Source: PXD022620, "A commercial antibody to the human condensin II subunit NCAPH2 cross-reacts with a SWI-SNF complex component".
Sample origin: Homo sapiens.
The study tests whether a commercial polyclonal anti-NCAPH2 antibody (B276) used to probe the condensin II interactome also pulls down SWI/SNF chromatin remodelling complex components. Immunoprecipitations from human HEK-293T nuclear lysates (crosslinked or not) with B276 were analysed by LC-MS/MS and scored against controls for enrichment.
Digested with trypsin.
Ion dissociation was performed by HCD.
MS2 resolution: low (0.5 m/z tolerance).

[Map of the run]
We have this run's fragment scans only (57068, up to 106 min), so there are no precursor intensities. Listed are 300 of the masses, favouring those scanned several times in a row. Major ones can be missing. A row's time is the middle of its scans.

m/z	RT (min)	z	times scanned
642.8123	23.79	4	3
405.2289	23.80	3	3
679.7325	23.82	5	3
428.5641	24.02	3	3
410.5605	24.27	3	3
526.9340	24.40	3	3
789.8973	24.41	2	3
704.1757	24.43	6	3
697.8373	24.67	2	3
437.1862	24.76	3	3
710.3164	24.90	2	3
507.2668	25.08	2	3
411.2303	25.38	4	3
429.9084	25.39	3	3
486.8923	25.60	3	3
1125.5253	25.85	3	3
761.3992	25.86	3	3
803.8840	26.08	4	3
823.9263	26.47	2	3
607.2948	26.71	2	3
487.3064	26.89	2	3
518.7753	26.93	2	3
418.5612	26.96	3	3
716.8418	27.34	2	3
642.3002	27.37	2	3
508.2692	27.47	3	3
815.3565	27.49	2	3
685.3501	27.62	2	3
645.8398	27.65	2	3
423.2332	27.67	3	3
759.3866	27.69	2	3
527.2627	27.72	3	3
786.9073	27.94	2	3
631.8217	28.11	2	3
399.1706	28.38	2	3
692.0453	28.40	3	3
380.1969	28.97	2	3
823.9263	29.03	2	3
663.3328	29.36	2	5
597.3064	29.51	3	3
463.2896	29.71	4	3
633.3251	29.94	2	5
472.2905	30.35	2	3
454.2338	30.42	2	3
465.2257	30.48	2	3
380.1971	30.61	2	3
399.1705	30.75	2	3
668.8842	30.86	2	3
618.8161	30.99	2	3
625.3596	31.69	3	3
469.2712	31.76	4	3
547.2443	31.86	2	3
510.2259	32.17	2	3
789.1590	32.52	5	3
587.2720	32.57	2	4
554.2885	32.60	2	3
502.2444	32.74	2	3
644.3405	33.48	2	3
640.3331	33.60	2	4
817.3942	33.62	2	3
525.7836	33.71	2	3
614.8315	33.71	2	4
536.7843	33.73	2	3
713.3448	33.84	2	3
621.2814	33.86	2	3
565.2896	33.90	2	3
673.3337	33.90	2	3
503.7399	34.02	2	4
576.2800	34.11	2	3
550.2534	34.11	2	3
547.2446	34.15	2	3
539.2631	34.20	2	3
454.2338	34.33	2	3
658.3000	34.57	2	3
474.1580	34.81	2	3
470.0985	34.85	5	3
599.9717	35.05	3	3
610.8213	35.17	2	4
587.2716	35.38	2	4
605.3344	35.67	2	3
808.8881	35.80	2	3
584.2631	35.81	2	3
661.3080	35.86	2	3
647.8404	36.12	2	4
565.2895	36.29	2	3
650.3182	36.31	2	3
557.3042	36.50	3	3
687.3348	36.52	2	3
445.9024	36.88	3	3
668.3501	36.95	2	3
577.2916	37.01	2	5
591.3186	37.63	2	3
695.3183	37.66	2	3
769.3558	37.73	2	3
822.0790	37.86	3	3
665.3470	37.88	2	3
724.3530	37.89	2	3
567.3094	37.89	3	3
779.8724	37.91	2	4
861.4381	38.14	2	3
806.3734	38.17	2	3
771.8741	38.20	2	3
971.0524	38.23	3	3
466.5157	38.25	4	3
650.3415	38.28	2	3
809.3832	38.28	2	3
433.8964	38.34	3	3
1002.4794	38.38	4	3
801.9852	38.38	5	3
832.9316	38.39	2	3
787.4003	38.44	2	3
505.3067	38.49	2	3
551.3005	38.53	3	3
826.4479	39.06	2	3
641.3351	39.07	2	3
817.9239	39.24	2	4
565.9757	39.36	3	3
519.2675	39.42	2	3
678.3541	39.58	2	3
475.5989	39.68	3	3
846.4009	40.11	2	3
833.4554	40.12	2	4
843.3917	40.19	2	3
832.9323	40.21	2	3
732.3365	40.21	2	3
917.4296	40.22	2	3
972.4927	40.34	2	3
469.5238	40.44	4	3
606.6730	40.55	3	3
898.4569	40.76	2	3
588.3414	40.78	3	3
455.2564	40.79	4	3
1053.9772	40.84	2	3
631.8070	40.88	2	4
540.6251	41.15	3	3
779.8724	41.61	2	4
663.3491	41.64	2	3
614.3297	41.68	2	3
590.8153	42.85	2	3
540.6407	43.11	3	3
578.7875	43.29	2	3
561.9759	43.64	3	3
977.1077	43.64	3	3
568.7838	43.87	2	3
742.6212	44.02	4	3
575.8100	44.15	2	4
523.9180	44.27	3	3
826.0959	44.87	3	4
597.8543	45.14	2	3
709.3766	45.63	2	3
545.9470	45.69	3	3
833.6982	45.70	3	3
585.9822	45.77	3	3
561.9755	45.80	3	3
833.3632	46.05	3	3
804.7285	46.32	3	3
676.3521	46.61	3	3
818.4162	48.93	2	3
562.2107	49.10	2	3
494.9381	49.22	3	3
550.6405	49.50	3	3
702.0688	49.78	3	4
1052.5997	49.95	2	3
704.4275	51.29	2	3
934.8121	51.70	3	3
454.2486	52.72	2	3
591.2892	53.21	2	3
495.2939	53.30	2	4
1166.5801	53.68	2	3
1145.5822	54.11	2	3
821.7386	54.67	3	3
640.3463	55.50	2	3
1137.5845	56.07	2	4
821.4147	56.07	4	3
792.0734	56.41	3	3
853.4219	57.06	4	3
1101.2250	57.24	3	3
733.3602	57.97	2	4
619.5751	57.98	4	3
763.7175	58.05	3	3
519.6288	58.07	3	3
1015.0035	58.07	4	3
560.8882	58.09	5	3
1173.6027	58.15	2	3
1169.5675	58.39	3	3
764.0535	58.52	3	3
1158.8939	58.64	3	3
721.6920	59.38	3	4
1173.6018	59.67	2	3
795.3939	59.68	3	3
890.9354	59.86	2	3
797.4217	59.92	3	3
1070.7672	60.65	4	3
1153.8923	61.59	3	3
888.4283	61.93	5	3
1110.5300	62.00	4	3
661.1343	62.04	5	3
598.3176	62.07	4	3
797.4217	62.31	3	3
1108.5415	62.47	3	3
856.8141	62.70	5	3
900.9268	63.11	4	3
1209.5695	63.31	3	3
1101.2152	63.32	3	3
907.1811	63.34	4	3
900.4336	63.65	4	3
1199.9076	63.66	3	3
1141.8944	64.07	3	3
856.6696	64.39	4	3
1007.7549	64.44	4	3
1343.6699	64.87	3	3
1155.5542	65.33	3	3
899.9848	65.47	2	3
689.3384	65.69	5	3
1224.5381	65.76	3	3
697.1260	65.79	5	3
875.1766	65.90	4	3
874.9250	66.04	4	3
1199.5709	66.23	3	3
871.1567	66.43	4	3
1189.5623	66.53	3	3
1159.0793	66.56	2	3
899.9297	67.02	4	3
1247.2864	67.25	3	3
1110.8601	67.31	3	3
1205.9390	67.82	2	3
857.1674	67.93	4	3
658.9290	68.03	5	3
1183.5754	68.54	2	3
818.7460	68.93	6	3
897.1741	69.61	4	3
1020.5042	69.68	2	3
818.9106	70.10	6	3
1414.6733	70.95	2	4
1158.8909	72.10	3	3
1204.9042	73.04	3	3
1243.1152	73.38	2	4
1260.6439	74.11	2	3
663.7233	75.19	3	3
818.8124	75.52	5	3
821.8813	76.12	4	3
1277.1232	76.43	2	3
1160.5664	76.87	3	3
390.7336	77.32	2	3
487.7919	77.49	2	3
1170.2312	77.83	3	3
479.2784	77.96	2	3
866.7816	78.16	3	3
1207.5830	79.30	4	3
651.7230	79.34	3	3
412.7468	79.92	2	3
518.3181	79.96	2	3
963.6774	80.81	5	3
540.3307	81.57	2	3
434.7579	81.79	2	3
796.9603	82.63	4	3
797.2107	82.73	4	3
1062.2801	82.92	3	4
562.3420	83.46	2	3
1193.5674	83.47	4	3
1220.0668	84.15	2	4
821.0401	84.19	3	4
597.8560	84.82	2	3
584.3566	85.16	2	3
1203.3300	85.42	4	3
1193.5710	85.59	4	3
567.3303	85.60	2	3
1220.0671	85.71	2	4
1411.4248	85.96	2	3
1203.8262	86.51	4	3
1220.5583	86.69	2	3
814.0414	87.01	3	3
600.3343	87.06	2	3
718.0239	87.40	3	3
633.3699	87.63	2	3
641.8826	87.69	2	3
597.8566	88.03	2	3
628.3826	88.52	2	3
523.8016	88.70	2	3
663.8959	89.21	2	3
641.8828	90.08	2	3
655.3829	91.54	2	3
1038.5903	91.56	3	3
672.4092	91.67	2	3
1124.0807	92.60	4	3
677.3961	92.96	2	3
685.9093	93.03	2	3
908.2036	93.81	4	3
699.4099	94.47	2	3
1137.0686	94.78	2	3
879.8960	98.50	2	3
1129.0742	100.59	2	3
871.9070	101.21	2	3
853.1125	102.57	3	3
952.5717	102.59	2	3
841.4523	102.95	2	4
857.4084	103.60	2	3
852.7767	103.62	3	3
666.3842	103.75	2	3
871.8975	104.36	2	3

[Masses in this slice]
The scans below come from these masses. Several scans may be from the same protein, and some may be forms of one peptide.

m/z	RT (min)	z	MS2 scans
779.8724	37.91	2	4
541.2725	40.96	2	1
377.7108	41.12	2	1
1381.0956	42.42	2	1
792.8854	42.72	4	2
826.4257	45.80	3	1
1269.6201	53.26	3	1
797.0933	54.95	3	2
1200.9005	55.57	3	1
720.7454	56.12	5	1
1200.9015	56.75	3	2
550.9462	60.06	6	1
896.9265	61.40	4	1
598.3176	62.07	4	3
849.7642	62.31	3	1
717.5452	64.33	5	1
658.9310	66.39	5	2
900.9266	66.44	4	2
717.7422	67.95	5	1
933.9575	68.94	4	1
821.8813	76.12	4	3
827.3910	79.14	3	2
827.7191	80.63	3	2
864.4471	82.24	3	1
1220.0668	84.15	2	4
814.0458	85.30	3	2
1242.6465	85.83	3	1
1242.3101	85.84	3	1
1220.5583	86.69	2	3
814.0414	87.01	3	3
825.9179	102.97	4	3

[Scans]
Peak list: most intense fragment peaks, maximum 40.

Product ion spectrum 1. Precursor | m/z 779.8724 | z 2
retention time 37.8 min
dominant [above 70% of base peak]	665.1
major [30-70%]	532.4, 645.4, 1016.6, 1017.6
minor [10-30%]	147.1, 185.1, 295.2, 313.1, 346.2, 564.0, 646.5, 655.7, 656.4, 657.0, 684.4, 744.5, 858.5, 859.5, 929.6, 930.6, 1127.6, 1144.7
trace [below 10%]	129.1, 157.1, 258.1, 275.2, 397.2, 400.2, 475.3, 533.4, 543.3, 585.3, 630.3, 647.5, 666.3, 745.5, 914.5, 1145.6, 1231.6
Candidate sequences:
* DDPSQSANVLGEAQK (very high)
From: Immunoglobulin G-binding protein A (spa, P38507, Staphylococcus aureus), a common contaminant
Matched peaks: 129.1 [y1-H2O] | 147.1 [y1] | 258.1 [y2-NH3] | 275.2 [y2] | 346.2 [y3] | 397.2 [b4-H2O] | 475.3 [y4] | 532.4 [y5] | 533.4 [y5+i] | 543.3 [b5] | 564.0 [y11-H2O^2] | 630.3 [b6] | 645.4 [y6] | 646.5 [y6+i] | 665.1 [y13^2] | 684.4 [b7-NH3] | 744.5 [y7] | 745.5 [y7+i] | 858.5 [y8] | 859.5 [y8+i] | 914.5 [b9] | 929.6 [y9] | 930.6 [y9+i] | 1016.6 [y10] | 1017.6 [y10+i] | 1127.6 [y11-NH3] | 1144.7 [y11] | 1145.6 [y11+i] | 1231.6 [y12]

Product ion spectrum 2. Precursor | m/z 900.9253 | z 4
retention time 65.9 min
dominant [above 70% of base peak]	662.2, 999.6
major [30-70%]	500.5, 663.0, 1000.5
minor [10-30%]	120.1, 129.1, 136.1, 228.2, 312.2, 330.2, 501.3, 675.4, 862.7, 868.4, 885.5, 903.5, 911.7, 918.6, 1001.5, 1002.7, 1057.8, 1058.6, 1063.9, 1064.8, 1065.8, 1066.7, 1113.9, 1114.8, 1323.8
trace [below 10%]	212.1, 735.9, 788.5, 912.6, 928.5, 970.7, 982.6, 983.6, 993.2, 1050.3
Candidate sequences:
* ADAQQNKFNKDQQSAFYEILNM(+15.99)PN(+0.98)LNEEQR (low)
* ADAQQNKFNKDQQSAFYEILN(+0.98)M(+15.99)PNLNEEQR (very low)
* ADAQQNKFNKDQQSAFYEILNM(+15.99)PNLNEEQR isolated at M+1 (very low)
* ADAQQN(+0.98)KFNKDQQSAFYEILNM(+15.99)PNLNEEQR (very low)
From: Immunoglobulin G-binding protein A (spa, P38507, Staphylococcus aureus), a common contaminant, if the peptide is right
Matched peaks, taking the likeliest candidate: 120.1 [Imm-F] | 136.1 [Imm-Y] | 500.5 [b9-H2O^2 or y8^2] | 662.2 [b17^3] | 675.4 [y5] | 788.5 [y6] | 885.5 [b8-H2O or y7-H2O] | 903.5 [y7 or b8] | 911.7 [b16^2] | 982.6 [y8-H2O] | 993.2 [b17^2] | 999.6 [y16^2] | 1057.8 [b18^2]

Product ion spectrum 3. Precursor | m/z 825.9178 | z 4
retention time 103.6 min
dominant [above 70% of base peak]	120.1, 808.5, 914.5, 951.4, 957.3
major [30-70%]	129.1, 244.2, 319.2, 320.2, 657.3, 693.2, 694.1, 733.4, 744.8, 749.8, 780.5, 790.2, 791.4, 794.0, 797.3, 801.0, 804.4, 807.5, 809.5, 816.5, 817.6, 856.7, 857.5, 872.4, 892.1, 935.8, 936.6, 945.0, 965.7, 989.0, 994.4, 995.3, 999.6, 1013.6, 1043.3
Candidate sequences:
* N(+0.98)GFIQSLKDDPSQSANVLGEAQKLNDSQAPK (low)
* NGFIQSLKDDPSQSANVLGEAQKLNDSQAPK isolated at M+1 (very low)
From: Immunoglobulin G-binding protein A (spa, P38507, Staphylococcus aureus), a common contaminant, if the peptide is right
Matched peaks, taking the likeliest candidate: 120.1 [Imm-F] | 129.1 [y1-H2O] | 244.2 [y2] | 856.7 [y16^2] | 872.4 [y8] | 892.1 [y17^2] | 914.5 [y26^3] | 935.8 [y18^2] | 999.6 [y19^2] | 1043.3 [y20^2]

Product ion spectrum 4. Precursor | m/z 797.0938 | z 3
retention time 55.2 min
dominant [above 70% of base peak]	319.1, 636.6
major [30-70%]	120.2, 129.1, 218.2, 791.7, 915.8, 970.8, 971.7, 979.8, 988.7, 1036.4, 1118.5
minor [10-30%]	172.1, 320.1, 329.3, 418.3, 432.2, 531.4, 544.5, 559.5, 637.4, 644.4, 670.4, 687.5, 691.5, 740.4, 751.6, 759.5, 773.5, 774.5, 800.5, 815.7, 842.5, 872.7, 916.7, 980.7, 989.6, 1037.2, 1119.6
Candidate sequences:
* NGFIQSLKDDPSVSKEILAEAK (very high)
From: Immunoglobulin G-binding protein A (spa, P38507, Staphylococcus aureus), a common contaminant
Matched peaks: 120.2 [Imm-F] | 129.1 [y1-H2O] | 172.1 [b2] | 218.2 [y2] | 319.1 [b3] | 329.3 [y3-H2O] | 418.3 [y4] | 432.2 [b4] | 531.4 [y5] | 544.5 [y10^2] | 636.6 [y12^2] | 644.4 [y6] | 740.4 [y20^3] | 751.6 [y14^2] | 773.5 [y7] | 774.5 [y7+i] | 815.7 [y15^2] | 915.8 [y17^2] | 979.8 [y18^2] | 988.7 [y9] | 989.6 [y9+i] | 1036.4 [y19^2] | 1118.5 [b10] | 1119.6 [b10+i]

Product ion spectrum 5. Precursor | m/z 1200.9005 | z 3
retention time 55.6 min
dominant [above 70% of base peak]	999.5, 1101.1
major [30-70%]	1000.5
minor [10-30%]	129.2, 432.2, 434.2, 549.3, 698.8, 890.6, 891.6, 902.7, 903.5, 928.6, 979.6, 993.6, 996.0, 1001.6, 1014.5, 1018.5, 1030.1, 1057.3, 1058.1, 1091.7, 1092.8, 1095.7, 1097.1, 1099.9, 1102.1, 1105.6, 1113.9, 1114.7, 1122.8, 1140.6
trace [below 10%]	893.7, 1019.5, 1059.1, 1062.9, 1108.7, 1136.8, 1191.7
Candidate sequences:
* ADAQQNKFNKDQQSAFYEILNM(+15.99)PNLNEEQR isolated at M+1 (low)
* ADAQQNKFN(+0.98)KDQQSAFYEILNM(+15.99)PNLNEEQR (very low)
From: Immunoglobulin G-binding protein A (spa, P38507, Staphylococcus aureus), a common contaminant, if the peptide is right
Matched peaks, taking the likeliest candidate: 432.2 [y3] | 902.7 [y7 or b16-H2O^2] | 999.5 [y8] | 1000.5 [y8+i] | 1113.9 [b19^2]

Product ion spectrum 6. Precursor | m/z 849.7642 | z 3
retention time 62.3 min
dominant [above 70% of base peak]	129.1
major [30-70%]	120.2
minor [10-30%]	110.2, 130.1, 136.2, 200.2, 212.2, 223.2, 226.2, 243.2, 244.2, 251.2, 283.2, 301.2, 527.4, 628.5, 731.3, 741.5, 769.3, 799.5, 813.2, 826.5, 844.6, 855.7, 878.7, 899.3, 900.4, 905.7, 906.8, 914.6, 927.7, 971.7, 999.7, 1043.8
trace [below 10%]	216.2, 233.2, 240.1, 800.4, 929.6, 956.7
Candidate sequences: unidentified

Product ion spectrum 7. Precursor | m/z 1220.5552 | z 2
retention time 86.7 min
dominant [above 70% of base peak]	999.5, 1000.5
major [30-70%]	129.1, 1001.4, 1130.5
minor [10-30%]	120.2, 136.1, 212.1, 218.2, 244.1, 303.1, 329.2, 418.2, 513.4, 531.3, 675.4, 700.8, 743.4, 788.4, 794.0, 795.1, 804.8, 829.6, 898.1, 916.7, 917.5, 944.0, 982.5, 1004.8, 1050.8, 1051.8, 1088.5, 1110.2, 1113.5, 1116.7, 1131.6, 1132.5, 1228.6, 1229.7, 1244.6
Candidate sequences:
* DQQ(+0.98)SAFYEILNMPNLNEEQR (moderate)
* DQ(+0.98)QSAFYEILNMPNLNEEQR (very low)
The peaks do not settle the modification site.
From: Immunoglobulin G-binding protein A (spa, P38507, Staphylococcus aureus), a common contaminant
Matched peaks, taking the likeliest candidate: 120.2 [Imm-F] | 136.1 [Imm-Y] | 244.1 [b2] | 303.1 [y2] | 531.3 [b5] | 675.4 [y5] | 788.4 [y6] | 982.5 [y8-NH3] | 999.5 [y8] | 1000.5 [y8+i] | 1113.5 [y9-NH3] | 1130.5 [y9] | 1131.6 [y9+i] | 1244.6 [y10]

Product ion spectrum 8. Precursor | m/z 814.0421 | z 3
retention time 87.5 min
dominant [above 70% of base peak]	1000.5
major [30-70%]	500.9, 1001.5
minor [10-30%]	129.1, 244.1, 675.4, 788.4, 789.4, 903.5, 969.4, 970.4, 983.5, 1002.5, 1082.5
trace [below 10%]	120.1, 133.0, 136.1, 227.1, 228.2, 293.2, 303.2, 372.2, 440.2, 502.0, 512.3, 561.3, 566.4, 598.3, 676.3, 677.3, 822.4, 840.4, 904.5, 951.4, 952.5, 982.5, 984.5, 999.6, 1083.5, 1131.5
Candidate sequences:
* DQQSAFYEILNMPN(+0.98)LNEEQR (high)
* DQQSAFYEILNMPNLN(+0.98)EEQR (very low)
The peaks do not settle the modification site.
From: Immunoglobulin G-binding protein A (spa, P38507, Staphylococcus aureus), a common contaminant
Matched peaks, taking the likeliest candidate: 120.1 [Imm-F] | 136.1 [Imm-Y] | 227.1 [b2-NH3] | 244.1 [b2] | 303.2 [y2] | 372.2 [b3] | 500.9 [y8^2] | 512.3 [b5-H2O] | 561.3 [y4] | 566.4 [y9^2] | 598.3 [b10^2] | 675.4 [y5] | 677.3 [b6] | 788.4 [y6] | 789.4 [y6+i] | 822.4 [b7-H2O] | 840.4 [b7] | 903.5 [y7] | 904.5 [y7+i] | 951.4 [b8-H2O] | 952.5 [b8-NH3] | 969.4 [b8] | 970.4 [b8+i] | 982.5 [y8-H2O or y16-H2O^2] | 983.5 [y8-NH3] | 984.5 [y8-NH3+i] | 1000.5 [y8] | 1001.5 [y8+i] | 1082.5 [b9] | 1083.5 [b9+i] | 1131.5 [y9]

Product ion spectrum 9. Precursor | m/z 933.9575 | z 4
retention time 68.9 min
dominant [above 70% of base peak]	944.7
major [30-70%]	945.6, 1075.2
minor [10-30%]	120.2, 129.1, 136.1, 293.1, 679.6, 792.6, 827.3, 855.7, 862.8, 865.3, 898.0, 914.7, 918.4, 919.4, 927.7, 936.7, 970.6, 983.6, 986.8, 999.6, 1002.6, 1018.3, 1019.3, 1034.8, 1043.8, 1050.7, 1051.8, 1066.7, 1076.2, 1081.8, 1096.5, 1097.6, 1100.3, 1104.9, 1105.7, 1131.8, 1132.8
Candidate sequences:
* FNKDQQSAFYEILNM(+15.99)PNLNEEQRN(+0.98)GFIQSLK (moderate)
* FNKDQQSAFYEILNM(+15.99)PN(+0.98)LNEEQRNGFIQSLK (very low)
* FNKDQQSAFYEILNM(+15.99)PNLN(+0.98)EEQRNGFIQSLK (very low)
The peaks do not settle the modification site.
From: Immunoglobulin G-binding protein A (spa, P38507, Staphylococcus aureus), a common contaminant, if the peptide is right
Matched peaks, taking the likeliest candidate: 120.2 [Imm-F] | 129.1 [y1-H2O] | 136.1 [Imm-Y] | 792.6 [y7] | 914.7 [b15-H2O^2] | 944.7 [y16^2] | 1018.3 [y17^2] | 1066.7 [b9] | 1075.2 [y18^2] | 1131.8 [y19^2]

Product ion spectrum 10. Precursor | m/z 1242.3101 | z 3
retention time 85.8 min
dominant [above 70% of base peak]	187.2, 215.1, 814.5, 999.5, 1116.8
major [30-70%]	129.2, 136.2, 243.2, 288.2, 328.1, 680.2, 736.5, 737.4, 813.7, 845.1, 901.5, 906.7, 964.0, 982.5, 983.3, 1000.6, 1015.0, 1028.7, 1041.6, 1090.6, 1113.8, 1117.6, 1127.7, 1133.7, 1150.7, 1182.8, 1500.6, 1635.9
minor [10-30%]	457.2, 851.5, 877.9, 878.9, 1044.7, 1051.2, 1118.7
Candidate sequences:
* TLLEGPDPAELLLMGSYLGKPGPPQPAPAPEGQDLR (high)
From: Nuclear envelope pore membrane protein POM 121C (POM121C, A8CG34)
Matched peaks: 136.2 [Imm-Y] | 187.2 [a2] | 215.1 [b2] | 288.2 [y2] | 328.1 [b3] | 457.2 [b4] | 814.5 [y7] | 877.9 [y17^2] | 906.7 [y18^2] | 982.5 [y9] | 983.3 [y9+i] | 1044.7 [y20^2] | 1116.8 [y22^2] | 1150.7 [y11] | 1500.6 [y29^2]

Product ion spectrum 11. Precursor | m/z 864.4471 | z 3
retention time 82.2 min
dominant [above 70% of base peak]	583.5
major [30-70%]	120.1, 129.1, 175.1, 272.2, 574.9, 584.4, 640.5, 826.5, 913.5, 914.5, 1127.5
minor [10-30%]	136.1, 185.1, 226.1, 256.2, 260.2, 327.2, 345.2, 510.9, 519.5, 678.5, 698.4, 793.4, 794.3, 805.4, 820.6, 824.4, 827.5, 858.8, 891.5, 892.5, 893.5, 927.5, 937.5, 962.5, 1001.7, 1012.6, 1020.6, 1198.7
Candidate sequences:
* ITHEVDELTQ(+0.98)IIADVSQDPTLPR (high)
* ITHEVDELTQIIADVSQDPTLPR isolated at M+1 (very low)
Either deamidation, or the instrument picked a heavier isotope.
From: DNA-directed RNA polymerase II subunit RPB9 (POLR2I, P36954)
Matched peaks, taking the likeliest candidate: 175.1 [y1] | 272.2 [y2] | 583.5 [y5] | 698.4 [y6] | 793.4 [y21^3] | 824.4 [b7] | 826.5 [y7] | 858.8 [prec-H2O^3] | 913.5 [y8] | 914.5 [y8+i] | 937.5 [b8] | 1012.6 [y9] | 1020.6 [b9-H2O] | 1127.5 [y10] | 1198.7 [y11]

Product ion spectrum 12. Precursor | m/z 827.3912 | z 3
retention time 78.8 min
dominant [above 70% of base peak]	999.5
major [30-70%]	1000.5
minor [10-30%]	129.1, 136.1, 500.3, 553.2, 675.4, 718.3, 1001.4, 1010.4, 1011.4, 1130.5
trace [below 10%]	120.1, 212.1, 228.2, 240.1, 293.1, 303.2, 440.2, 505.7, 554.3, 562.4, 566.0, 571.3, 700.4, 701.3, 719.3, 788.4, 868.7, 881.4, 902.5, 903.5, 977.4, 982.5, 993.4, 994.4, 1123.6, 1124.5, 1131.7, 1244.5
Candidate sequences:
* EQQNAFYEILNMPNLNEEQR (very high)
From: Immunoglobulin G-binding protein A (spa, P38507, Staphylococcus aureus), a common contaminant
Matched peaks: 120.1 [Imm-F] | 136.1 [Imm-Y] | 240.1 [b2-H2O] | 303.2 [y2] | 500.3 [b4 or y8^2] | 505.7 [b8^2] | 553.2 [b5-H2O] | 562.4 [b9^2] | 566.0 [y9^2] | 571.3 [b5] | 675.4 [y5] | 700.4 [b6-H2O] | 718.3 [b6] | 788.4 [y6] | 881.4 [b7] | 902.5 [y7] | 993.4 [b8-NH3] | 994.4 [b8-NH3+i] | 999.5 [y8] | 1000.5 [y8+i] | 1010.4 [b8] | 1123.6 [b9] | 1124.5 [b9+i] | 1130.5 [y9] | 1131.7 [y9+i] | 1244.5 [y10]

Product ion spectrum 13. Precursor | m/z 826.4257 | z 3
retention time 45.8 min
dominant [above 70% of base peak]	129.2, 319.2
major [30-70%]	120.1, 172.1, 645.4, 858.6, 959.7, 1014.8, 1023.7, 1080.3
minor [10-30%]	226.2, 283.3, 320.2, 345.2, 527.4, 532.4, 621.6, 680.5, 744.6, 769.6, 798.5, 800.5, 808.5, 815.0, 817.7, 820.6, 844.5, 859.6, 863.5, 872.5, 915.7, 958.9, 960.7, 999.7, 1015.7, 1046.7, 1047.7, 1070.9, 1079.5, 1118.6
Candidate sequences:
* NGFIQSLKDDPSQSTN(+0.98)VLGEAKK (moderate)
* NGFIQSLKDDPSQ(+0.98)STNVLGEAKK (very low)
The peaks do not settle the modification site.
From: Immunoglobulin G-binding protein A (spa, P38507, Staphylococcus aureus), a common contaminant
Matched peaks, taking the likeliest candidate: 120.1 [Imm-F] | 129.2 [y1-H2O] | 172.1 [b2] | 319.2 [b3] | 532.4 [y5] | 645.4 [y6] | 680.5 [y13^2] | 744.6 [y7] | 769.6 [y21^3] | 820.6 [prec-H2O^3] | 858.6 [b16-H2O^2] | 959.7 [y18^2] | 1014.8 [y19-H2O^2] | 1023.7 [y19^2] | 1080.3 [y20^2] | 1118.6 [b10]

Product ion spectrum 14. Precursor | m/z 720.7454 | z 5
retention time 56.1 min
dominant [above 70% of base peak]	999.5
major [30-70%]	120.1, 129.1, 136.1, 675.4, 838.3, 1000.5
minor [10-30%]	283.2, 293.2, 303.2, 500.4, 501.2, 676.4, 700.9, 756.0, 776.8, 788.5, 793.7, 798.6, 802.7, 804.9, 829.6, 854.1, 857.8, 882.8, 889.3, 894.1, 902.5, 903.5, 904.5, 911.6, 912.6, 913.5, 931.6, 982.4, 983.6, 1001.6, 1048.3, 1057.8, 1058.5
Against scan 8, this peptide measures about 1159.59 Da heavier. Recurring here: that scan's y2, y5 and y6.
Candidate sequences:
* ADAQQNKFNKDQQSAFYEILNM(+15.99)PNLNEEQR (high)
From: Immunoglobulin G-binding protein A (spa, P38507, Staphylococcus aureus), a common contaminant
Matched peaks: 120.1 [Imm-F] | 136.1 [Imm-Y] | 303.2 [y2] | 500.4 [y8^2 or b9-H2O^2] | 675.4 [y5] | 676.4 [y5+i] | 788.5 [y6] | 802.7 [b14^2] | 838.3 [b15^2] | 902.5 [y7] | 903.5 [b8] | 904.5 [b8+i] | 911.6 [b16^2] | 982.4 [y8-NH3] | 999.5 [y8] | 1000.5 [y8+i] | 1057.8 [b18^2]

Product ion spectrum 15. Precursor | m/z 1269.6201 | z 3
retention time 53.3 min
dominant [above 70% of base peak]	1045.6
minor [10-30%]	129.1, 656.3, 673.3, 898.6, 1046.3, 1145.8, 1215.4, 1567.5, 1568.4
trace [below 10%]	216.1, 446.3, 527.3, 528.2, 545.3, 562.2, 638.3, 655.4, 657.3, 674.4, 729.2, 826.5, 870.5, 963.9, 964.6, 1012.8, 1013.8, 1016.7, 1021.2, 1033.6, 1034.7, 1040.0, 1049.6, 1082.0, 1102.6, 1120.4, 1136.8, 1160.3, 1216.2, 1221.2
Candidate sequences:
* SQASGNQPPSILGQGGSAQNMGPRPGAPSQGLFGQPSSR isolated at M+1 (low)
From: Nuclear receptor coactivator 5 (NCOA5, Q9HCD5), if the peptide is right
Matched peaks: 216.1 [b2] | 446.3 [y4] | 527.3 [b6-H2O] | 545.3 [b6] | 655.4 [b7-H2O] | 656.3 [b7-NH3] | 657.3 [b7-NH3+i] | 673.3 [b7] | 674.4 [b7+i] | 898.6 [y18^2] | 963.9 [y19^2] | 1021.2 [y20^2] | 1034.7 [b22^2] | 1045.6 [y32^3] | 1049.6 [b11-H2O] | 1221.2 [y25^2] | 1567.5 [y32^2]

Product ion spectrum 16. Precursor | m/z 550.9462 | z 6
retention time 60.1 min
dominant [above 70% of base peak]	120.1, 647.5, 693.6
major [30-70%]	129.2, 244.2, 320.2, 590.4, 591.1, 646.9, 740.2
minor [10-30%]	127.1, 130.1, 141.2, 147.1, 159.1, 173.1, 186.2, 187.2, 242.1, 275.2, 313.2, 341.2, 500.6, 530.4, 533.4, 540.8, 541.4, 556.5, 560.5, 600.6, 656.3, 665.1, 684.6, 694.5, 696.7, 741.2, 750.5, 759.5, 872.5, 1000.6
Candidate sequences:
* N(+0.98)GFIQSLKDDPSQSANVLGEAQKLNDSQAPK (high)
From: Immunoglobulin G-binding protein A (spa, P38507, Staphylococcus aureus), a common contaminant
Matched peaks: 120.1 [Imm-F] | 129.2 [y1-H2O] | 147.1 [y1] | 173.1 [b2] | 244.2 [y2] | 320.2 [b3] | 530.4 [y5] | 533.4 [a5 or y15^3] | 560.5 [b10^2] | 600.6 [y11^2] | 665.1 [y12^2] | 693.6 [y13^2] | 759.5 [y7] | 872.5 [y8] | 1000.6 [y9]

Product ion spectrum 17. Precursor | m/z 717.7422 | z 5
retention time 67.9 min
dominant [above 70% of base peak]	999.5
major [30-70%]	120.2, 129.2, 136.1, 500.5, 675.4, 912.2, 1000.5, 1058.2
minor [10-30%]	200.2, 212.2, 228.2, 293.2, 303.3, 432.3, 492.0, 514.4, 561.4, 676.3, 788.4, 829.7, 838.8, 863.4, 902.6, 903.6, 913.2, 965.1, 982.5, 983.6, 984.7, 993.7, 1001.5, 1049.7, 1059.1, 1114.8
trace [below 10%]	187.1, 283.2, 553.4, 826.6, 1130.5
Candidate sequences:
* ADAQQNKFN(+0.98)KDQQSAFYEILNMPNLNEEQR (very low)
* ADAQQN(+0.98)KFNKDQQSAFYEILNMPNLNEEQR (very low)
* ADAQQNKFNKDQQ(+0.98)SAFYEILNMPNLNEEQR (very low)
* ADAQQNKFNKDQ(+0.98)QSAFYEILNMPNLNEEQR (very low)
The peaks do not settle the modification site.
From: Immunoglobulin G-binding protein A (spa, P38507, Staphylococcus aureus), a common contaminant, if the peptide is right
Matched peaks, taking the likeliest candidate: 120.2 [Imm-F] | 136.1 [Imm-Y] | 187.1 [b2] | 303.3 [y2] | 432.3 [y3] | 500.5 [y8^2] | 514.4 [b5] | 561.4 [y4] | 675.4 [y5] | 676.3 [y5+i] | 788.4 [y6] | 829.7 [b15-H2O^2] | 838.8 [b15^2] | 902.6 [y7] | 912.2 [b16^2] | 993.7 [b17^2] | 999.5 [y8] | 1000.5 [y8+i] | 1058.2 [b18^2] | 1114.8 [b19^2] | 1130.5 [y9]

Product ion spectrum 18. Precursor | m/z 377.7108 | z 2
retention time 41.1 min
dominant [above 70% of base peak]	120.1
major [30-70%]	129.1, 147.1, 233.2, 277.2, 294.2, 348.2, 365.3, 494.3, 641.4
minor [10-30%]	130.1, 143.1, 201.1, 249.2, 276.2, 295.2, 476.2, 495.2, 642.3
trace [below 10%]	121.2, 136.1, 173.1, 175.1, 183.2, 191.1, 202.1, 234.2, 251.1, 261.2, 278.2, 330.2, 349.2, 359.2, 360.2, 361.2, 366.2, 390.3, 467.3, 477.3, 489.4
Candidate sequences: unidentified

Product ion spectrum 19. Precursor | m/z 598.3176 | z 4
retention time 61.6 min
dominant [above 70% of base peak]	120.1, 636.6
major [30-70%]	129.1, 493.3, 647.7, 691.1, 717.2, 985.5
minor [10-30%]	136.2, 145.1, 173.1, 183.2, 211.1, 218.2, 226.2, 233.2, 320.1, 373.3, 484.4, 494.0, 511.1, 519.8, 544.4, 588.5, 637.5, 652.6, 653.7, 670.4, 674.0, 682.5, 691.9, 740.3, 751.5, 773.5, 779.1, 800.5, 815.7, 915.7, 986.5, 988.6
Compared with scan 4, this peptide measures about 0.98 Da heavier. Shared peaks include that scan's y2, y7, y9, y12^2, y14^2, y15^2, y17^2 and y20^3.
Candidate sequences:
* N(+0.98)GFIQSLKDDPSVSKEILAEAK (very high)
From: Immunoglobulin G-binding protein A (spa, P38507, Staphylococcus aureus), a common contaminant
Matched peaks: 120.1 [Imm-F] | 129.1 [y1-H2O] | 145.1 [a2] | 173.1 [b2] | 218.2 [y2] | 320.1 [b3] | 636.6 [y12^2] | 653.7 [y18^3] | 691.1 [y19^3] | 740.3 [y20^3] | 751.5 [y14^2] | 773.5 [y7] | 800.5 [b15-H2O^2] | 815.7 [y15^2] | 915.7 [y17^2] | 988.6 [y9]

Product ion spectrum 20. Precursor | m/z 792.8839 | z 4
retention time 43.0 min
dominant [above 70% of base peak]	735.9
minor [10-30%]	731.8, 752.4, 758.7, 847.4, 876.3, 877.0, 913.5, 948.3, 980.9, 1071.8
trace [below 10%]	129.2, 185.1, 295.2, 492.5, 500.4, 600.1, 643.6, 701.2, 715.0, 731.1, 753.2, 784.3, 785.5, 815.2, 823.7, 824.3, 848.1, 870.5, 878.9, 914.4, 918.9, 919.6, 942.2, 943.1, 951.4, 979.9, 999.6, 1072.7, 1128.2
Candidate sequences:
* DDPSQSANVLGEAQKLN(+0.98)DSQAPKADAQQNK (low)
* DDPSQSANVLGEAQKLNDSQ(+0.98)APKADAQQNK (very low)
* DDPSQSANVLGEAQ(+0.98)KLNDSQAPKADAQQNK (very low)
* DDPSQSANVLGEAQKLNDSQAPKADAQQN(+0.98)K (very low)
The peaks do not settle the modification site.
From: Immunoglobulin G-binding protein A (spa, P38507, Staphylococcus aureus), a common contaminant
Matched peaks, taking the likeliest candidate: 129.2 [y1-H2O] | 600.1 [y11^2] | 643.6 [y12^2] | 701.2 [b7] | 715.0 [y20^3] | 752.4 [y21^3] | 758.7 [y14^2] | 785.5 [y22^3] | 815.2 [b8 or y15^2] | 823.7 [y23^3] | 847.4 [y24^3] | 918.9 [y26^3] | 948.3 [y27^3] | 999.6 [y9] | 1071.8 [y20^2] | 1128.2 [y21^2]

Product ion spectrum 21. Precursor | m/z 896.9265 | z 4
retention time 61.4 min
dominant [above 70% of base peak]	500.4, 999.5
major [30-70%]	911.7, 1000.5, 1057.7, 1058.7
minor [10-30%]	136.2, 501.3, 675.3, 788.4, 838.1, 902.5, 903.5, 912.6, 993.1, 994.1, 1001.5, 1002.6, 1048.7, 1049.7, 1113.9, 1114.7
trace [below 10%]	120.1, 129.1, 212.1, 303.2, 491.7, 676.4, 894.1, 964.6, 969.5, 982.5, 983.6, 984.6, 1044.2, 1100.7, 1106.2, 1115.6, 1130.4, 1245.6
Candidate sequences: no peptide assigned

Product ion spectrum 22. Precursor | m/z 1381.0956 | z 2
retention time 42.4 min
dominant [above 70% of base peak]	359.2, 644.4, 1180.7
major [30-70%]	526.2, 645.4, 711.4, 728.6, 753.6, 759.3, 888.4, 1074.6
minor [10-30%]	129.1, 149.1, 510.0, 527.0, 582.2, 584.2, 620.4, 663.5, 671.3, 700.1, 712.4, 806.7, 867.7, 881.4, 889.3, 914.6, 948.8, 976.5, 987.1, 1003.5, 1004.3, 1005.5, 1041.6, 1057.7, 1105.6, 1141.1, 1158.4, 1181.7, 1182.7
Candidate sequences:
* ASSSLSSSSSSSSAASSLDADEDGPMPSR isolated at M+1 (high)
From: BRD4-interacting chromatin-remodeling complex-associated protein (BICRA, Q9NZM4)
Matched peaks: 359.2 [y3] | 620.4 [b7] | 644.4 [y6] | 645.4 [y6+i] | 759.3 [y7] | 881.4 [b10] | 888.4 [y8] | 889.3 [y8+i] | 1003.5 [y9] | 1004.3 [y9+i] | 1074.6 [y10] | 1105.6 [y23-H2O^2]

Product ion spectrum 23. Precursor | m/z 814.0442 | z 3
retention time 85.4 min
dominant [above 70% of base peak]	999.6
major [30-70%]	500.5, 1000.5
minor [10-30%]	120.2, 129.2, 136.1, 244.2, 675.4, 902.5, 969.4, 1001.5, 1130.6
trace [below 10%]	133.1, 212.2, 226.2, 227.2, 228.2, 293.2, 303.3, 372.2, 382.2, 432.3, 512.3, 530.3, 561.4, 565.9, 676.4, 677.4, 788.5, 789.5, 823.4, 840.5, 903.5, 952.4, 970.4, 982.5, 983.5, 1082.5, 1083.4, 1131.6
Candidate sequences:
* DQQSAFYEILNMPN(+0.98)LNEEQR (low)
* DQQSAFYEILN(+0.98)MPNLNEEQR (very low)
* DQQSAFYEILNMPNLN(+0.98)EEQR (very low)
The peaks do not settle the modification site.
From: Immunoglobulin G-binding protein A (spa, P38507, Staphylococcus aureus), a common contaminant
Matched peaks, taking the likeliest candidate: 120.2 [Imm-F] | 136.1 [Imm-Y] | 226.2 [b2-H2O] | 244.2 [b2] | 303.3 [y2] | 372.2 [b3] | 432.3 [y3] | 512.3 [b5-H2O] | 530.3 [b5] | 561.4 [y4] | 675.4 [y5] | 677.4 [b6] | 788.5 [y6] | 789.5 [y6+i] | 823.4 [b7-NH3] | 840.5 [b7] | 952.4 [b8-NH3] | 969.4 [b8] | 970.4 [b8+i] | 1000.5 [y8] | 1001.5 [y8+i] | 1082.5 [b9] | 1083.4 [b9+i]

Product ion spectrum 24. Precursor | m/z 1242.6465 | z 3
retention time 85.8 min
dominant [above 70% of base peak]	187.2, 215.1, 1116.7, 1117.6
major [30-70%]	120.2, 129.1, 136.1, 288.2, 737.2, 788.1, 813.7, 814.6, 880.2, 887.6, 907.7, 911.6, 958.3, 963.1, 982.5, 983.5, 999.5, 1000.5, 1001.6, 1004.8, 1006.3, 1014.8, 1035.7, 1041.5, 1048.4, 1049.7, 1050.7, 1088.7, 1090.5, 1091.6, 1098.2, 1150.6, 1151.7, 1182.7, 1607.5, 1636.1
Candidate sequences:
* TLLEGPDPAELLLMGSYLGKPGPPQPAPAPEGQDLR isolated at M+1 (moderate)
* TLLEGPDPAELLLMGSYLGKPGPPQ(+0.98)PAPAPEGQDLR (very low)
Either deamidation, or the instrument picked a heavier isotope.
From: Nuclear envelope pore membrane protein POM 121C (POM121C, A8CG34), if the peptide is right
Matched peaks, taking the likeliest candidate: 136.1 [Imm-Y] | 187.2 [a2] | 215.1 [b2] | 288.2 [y2] | 963.1 [y19^2] | 982.5 [y9] | 983.5 [y9+i] | 1090.5 [y32^3] | 1116.7 [y22^2] | 1150.6 [y11]

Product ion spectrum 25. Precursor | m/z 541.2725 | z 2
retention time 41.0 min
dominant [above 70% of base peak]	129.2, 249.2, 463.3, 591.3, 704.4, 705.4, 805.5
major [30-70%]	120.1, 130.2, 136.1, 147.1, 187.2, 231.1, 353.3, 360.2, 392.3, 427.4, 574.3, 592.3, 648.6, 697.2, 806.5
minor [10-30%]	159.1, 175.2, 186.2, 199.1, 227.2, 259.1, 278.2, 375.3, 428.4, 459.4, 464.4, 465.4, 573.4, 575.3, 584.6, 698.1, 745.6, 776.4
Candidate sequences:
* EFTLQANMK (very high)
From: Zinc finger protein 710 (ZNF710, Q8N1W2)
Matched peaks: 120.1 [Imm-F] | 129.2 [y1-H2O] | 147.1 [y1] | 249.2 [a2] | 259.1 [b2-H2O] | 278.2 [y2] | 360.2 [b3-H2O] | 375.3 [y3-NH3] | 392.3 [y3] | 463.3 [y4] | 464.4 [y4+i] | 591.3 [y5] | 592.3 [y5+i] | 704.4 [y6] | 776.4 [a7] | 805.5 [y7] | 806.5 [y7+i]

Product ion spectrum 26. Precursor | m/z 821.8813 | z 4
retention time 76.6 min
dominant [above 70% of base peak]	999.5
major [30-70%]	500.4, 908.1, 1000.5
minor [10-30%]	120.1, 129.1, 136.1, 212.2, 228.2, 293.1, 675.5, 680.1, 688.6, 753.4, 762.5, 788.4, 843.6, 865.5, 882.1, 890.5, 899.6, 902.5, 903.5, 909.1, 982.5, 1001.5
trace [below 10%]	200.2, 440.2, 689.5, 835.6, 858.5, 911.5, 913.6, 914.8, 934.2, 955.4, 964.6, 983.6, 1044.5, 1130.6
Candidate sequences:
* ADNNFN(+0.98)KEQQNAFYEILNMPNLNEEQR (very low)
* ADNN(+0.98)FNKEQQNAFYEILNMPNLNEEQR (very low)
* ADN(+0.98)NFNKEQQNAFYEILNMPNLNEEQR (very low)
* ADNNFNKEQQN(+0.98)AFYEILNMPNLNEEQR (very low)
The peaks do not settle the modification site.
From: Immunoglobulin G-binding protein A (spa, P38507, Staphylococcus aureus), a common contaminant, if the peptide is right
Matched peaks, taking the likeliest candidate: 120.1 [Imm-F] | 136.1 [Imm-Y] | 500.4 [y8^2] | 675.5 [y5] | 688.6 [b12^2] | 788.4 [y6] | 843.6 [b14^2] | 882.1 [y14^2] | 902.5 [y7] | 903.5 [y7+i] | 908.1 [b15^2] | 955.4 [y15^2 or b16-H2O^2] | 964.6 [b16^2] | 999.5 [y8] | 1000.5 [y8+i] | 1044.5 [b9-H2O] | 1130.6 [y9]

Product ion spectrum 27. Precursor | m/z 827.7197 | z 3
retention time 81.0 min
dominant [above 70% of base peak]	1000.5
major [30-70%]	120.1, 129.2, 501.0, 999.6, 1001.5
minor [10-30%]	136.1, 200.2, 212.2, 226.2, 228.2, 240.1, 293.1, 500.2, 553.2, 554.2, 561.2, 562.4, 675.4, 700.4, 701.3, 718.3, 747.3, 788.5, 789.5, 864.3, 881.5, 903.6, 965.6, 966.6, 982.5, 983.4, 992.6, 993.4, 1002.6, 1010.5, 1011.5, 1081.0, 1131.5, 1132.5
Candidate sequences:
* EQQNAFYEILNMPN(+0.98)LNEEQR (very low)
From: Immunoglobulin G-binding protein A (spa, P38507, Staphylococcus aureus), a common contaminant, if the peptide is right
Matched peaks: 120.1 [Imm-F] | 136.1 [Imm-Y] | 240.1 [b2-H2O] | 500.2 [b4] | 501.0 [y8^2] | 553.2 [b5-H2O] | 554.2 [b5-H2O+i] | 561.2 [y4] | 675.4 [y5] | 700.4 [b6-H2O] | 718.3 [b6] | 788.5 [y6] | 881.5 [b7] | 903.6 [y7] | 1000.5 [y8] | 1001.5 [y8+i] | 1010.5 [b8] | 1131.5 [y9]

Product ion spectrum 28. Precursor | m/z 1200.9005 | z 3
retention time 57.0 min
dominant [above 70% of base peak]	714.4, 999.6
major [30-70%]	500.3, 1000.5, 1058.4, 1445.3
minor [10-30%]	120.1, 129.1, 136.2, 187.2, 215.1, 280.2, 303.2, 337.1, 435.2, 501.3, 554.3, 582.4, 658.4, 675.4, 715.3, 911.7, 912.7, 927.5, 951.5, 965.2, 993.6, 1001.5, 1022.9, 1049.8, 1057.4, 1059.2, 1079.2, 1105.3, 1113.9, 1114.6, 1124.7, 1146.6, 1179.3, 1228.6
Candidate sequences:
* ADAQQNKFNKDQQSAFYEILNM(+15.99)PNLNEEQR isolated at M+1 (moderate)
From: Immunoglobulin G-binding protein A (spa, P38507, Staphylococcus aureus), a common contaminant, if the peptide is right
Matched peaks: 120.1 [Imm-F] | 136.2 [Imm-Y] | 187.2 [b2] | 303.2 [y2] | 500.3 [y8^2] | 658.4 [y5-NH3] | 675.4 [y5] | 911.7 [b16^2] | 999.6 [y8] | 1000.5 [y8+i] | 1105.3 [b19-H2O^2] | 1146.6 [y9]

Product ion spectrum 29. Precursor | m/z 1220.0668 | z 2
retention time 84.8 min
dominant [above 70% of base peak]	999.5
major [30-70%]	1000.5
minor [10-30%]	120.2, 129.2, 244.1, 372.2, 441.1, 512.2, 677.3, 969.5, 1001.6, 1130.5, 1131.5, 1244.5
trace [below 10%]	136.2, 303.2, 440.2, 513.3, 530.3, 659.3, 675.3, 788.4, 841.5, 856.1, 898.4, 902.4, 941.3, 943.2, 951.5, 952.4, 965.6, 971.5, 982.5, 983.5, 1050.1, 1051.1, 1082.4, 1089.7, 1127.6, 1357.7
Relative to scan 8, this peptide measures about 0.99 Da lighter. Shared peaks include that scan's b2, b3, b6, b8, b9, y2, y5 and y6.
Candidate sequences:
* DQQSAFYEILNMPNLNEEQR (very high)
From: Immunoglobulin G-binding protein A (spa, P38507, Staphylococcus aureus), a common contaminant
Matched peaks: 120.2 [Imm-F] | 136.2 [Imm-Y] | 244.1 [b2] | 303.2 [y2] | 372.2 [b3] | 441.1 [b4-H2O] | 512.2 [b5-H2O] | 530.3 [b5] | 659.3 [b6-H2O] | 675.3 [y5] | 677.3 [b6] | 788.4 [y6] | 902.4 [y7] | 941.3 [a8] | 951.5 [b8-H2O] | 952.4 [b8-NH3] | 969.5 [b8] | 982.5 [y8-NH3] | 999.5 [y8] | 1000.5 [y8+i] | 1082.4 [b9] | 1089.7 [y18-H2O^2] | 1130.5 [y9] | 1131.5 [y9+i] | 1244.5 [y10] | 1357.7 [y11]

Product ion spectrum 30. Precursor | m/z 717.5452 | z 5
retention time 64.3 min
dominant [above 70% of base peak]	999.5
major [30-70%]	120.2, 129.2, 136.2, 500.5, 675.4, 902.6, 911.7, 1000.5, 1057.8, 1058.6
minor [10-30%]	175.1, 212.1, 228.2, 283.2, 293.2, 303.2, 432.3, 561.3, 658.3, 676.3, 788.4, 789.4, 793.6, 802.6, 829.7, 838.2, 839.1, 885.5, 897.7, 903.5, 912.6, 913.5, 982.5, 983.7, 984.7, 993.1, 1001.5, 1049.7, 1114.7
Against scan 14, the neutral mass is about 16.00 Da lighter. Recurring here: scan 14's b15^2, b16^2, b18^2, y2, y5, y6, y7 and y8.
Candidate sequences:
* ADAQQNKFNKDQQSAFYEILNMPNLNEEQR (high)
From: Immunoglobulin G-binding protein A (spa, P38507, Staphylococcus aureus), a common contaminant
Matched peaks: 120.2 [Imm-F] | 136.2 [Imm-Y] | 175.1 [y1] | 303.2 [y2] | 432.3 [y3] | 500.5 [y8^2] | 561.3 [y4] | 658.3 [y5-NH3] | 675.4 [y5] | 676.3 [y5+i] | 788.4 [y6] | 789.4 [y6+i] | 802.6 [b14^2] | 838.2 [b15^2] | 885.5 [b8-H2O] | 902.6 [y7] | 911.7 [b16^2] | 993.1 [b17^2] | 999.5 [y8] | 1000.5 [y8+i] | 1057.8 [b18^2]

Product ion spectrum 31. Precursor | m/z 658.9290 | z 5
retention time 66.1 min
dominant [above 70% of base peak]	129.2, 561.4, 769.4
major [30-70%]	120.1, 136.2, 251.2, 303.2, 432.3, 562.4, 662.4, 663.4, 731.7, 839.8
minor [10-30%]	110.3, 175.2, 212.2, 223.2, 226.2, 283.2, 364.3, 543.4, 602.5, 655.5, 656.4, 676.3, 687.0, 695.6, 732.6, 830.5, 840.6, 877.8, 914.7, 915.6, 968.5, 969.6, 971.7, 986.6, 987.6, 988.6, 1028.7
Candidate sequences:
* ADNKFNKEQQN(+0.98)AFYEILHLPNLTEEQR (very low)
* ADNKFN(+0.98)KEQQNAFYEILHLPNLTEEQR (very low)
* ADN(+0.98)KFNKEQQNAFYEILHLPNLTEEQR (very low)
* ADNKFNKEQQ(+0.98)NAFYEILHLPNLTEEQR (very low)
The peaks do not settle the modification site.
From: Immunoglobulin G-binding protein A (spa, P38507, Staphylococcus aureus), a common contaminant, if the peptide is right
Matched peaks, taking the likeliest candidate: 110.3 [Imm-H] | 120.1 [Imm-F] | 136.2 [Imm-Y] | 175.2 [y1] | 283.2 [b3-H2O] | 303.2 [y2] | 432.3 [y3] | 543.4 [y4-H2O] | 561.4 [y4] | 562.4 [y4+i] | 602.5 [b10^2] | 655.5 [prec-H2O^5] | 662.4 [y5] | 663.4 [y5+i] | 695.6 [b12^2] | 731.7 [b18^3] | 839.8 [b21^3] | 968.5 [y8-H2O] | 969.6 [y8-H2O+i] | 971.7 [b16^2] | 986.6 [y8]

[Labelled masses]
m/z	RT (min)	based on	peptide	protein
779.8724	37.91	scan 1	DDPSQSANVLGEAQK	spa of Staphylococcus aureus, a contaminant
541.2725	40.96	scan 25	EFTLQANMK	ZNF710
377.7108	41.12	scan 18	unknown	-
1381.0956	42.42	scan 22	ASSSLSSSSSSSSAASSLDADEDGPMPSR isolated at M+1	BICRA
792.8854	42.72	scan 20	DDPSQSANVLGEAQKLN(+0.98)DSQAPKADAQQNK (site uncertain)	spa of Staphylococcus aureus, a contaminant
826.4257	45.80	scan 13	NGFIQSLKDDPSQSTN(+0.98)VLGEAKK (site uncertain)	spa of Staphylococcus aureus, a contaminant
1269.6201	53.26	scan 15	SQASGNQPPSILGQGGSAQNMGPRPGAPSQGLFGQPSSR isolated at M+1 (uncertain)	NCOA5, if the peptide is right
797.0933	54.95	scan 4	NGFIQSLKDDPSVSKEILAEAK	spa of Staphylococcus aureus, a contaminant
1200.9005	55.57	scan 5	ADAQQNKFNKDQQSAFYEILNM(+15.99)PNLNEEQR isolated at M+1 (only a guess)	spa of Staphylococcus aureus, a contaminant, if the peptide is right
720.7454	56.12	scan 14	ADAQQNKFNKDQQSAFYEILNM(+15.99)PNLNEEQR	spa of Staphylococcus aureus, a contaminant
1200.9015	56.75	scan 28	ADAQQNKFNKDQQSAFYEILNM(+15.99)PNLNEEQR isolated at M+1 (uncertain)	spa of Staphylococcus aureus, a contaminant, if the peptide is right
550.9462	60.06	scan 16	N(+0.98)GFIQSLKDDPSQSANVLGEAQKLNDSQAPK	spa of Staphylococcus aureus, a contaminant
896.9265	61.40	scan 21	unknown	-
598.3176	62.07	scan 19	N(+0.98)GFIQSLKDDPSVSKEILAEAK	spa of Staphylococcus aureus, a contaminant
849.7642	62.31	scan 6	unknown	-
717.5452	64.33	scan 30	ADAQQNKFNKDQQSAFYEILNMPNLNEEQR	spa of Staphylococcus aureus, a contaminant
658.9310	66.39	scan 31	ADNKFNKEQQN(+0.98)AFYEILHLPNLTEEQR (only a guess)	spa of Staphylococcus aureus, a contaminant, if the peptide is right
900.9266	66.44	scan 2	ADAQQNKFNKDQQSAFYEILNM(+15.99)PN(+0.98)LNEEQR (uncertain)	spa of Staphylococcus aureus, a contaminant, if the peptide is right
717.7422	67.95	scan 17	ADAQQNKFN(+0.98)KDQQSAFYEILNMPNLNEEQR (only a guess)	spa of Staphylococcus aureus, a contaminant, if the peptide is right
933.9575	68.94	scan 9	FNKDQQSAFYEILNM(+15.99)PNLNEEQRN(+0.98)GFIQSLK (uncertain)	spa of Staphylococcus aureus, a contaminant, if the peptide is right
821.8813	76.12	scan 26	ADNNFN(+0.98)KEQQNAFYEILNMPNLNEEQR (only a guess)	spa of Staphylococcus aureus, a contaminant, if the peptide is right
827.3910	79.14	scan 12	EQQNAFYEILNMPNLNEEQR	spa of Staphylococcus aureus, a contaminant
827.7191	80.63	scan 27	EQQNAFYEILNMPN(+0.98)LNEEQR (only a guess)	spa of Staphylococcus aureus, a contaminant, if the peptide is right
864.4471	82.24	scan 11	ITHEVDELTQ(+0.98)IIADVSQDPTLPR	POLR2I
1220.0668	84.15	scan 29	DQQSAFYEILNMPNLNEEQR	spa of Staphylococcus aureus, a contaminant
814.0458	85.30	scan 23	DQQSAFYEILNMPN(+0.98)LNEEQR (site uncertain)	spa of Staphylococcus aureus, a contaminant
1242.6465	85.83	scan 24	TLLEGPDPAELLLMGSYLGKPGPPQPAPAPEGQDLR isolated at M+1 (uncertain)	POM121C, if the peptide is right
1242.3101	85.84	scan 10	TLLEGPDPAELLLMGSYLGKPGPPQPAPAPEGQDLR	POM121C
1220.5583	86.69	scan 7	DQQ(+0.98)SAFYEILNMPNLNEEQR (site uncertain)	spa of Staphylococcus aureus, a contaminant
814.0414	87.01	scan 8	DQQSAFYEILNMPN(+0.98)LNEEQR (site uncertain)	spa of Staphylococcus aureus, a contaminant
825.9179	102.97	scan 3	N(+0.98)GFIQSLKDDPSQSANVLGEAQKLNDSQAPK (only a guess)	spa of Staphylococcus aureus, a contaminant, if the peptide is right

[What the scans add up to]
- Scans 1, 4, 7, 8, 12, 13, 14, 16, 19, 20, 23, 29 and 30: 8 peptides of Immunoglobulin G-binding protein A (spa, P38507, Staphylococcus aureus), a common contaminant. These scans cover residues 62-145, 161-180 and 297-318 of its 508 residues. Scans 2, 3, 5, 9, 17, 26, 27, 28 and 31 may belong here too.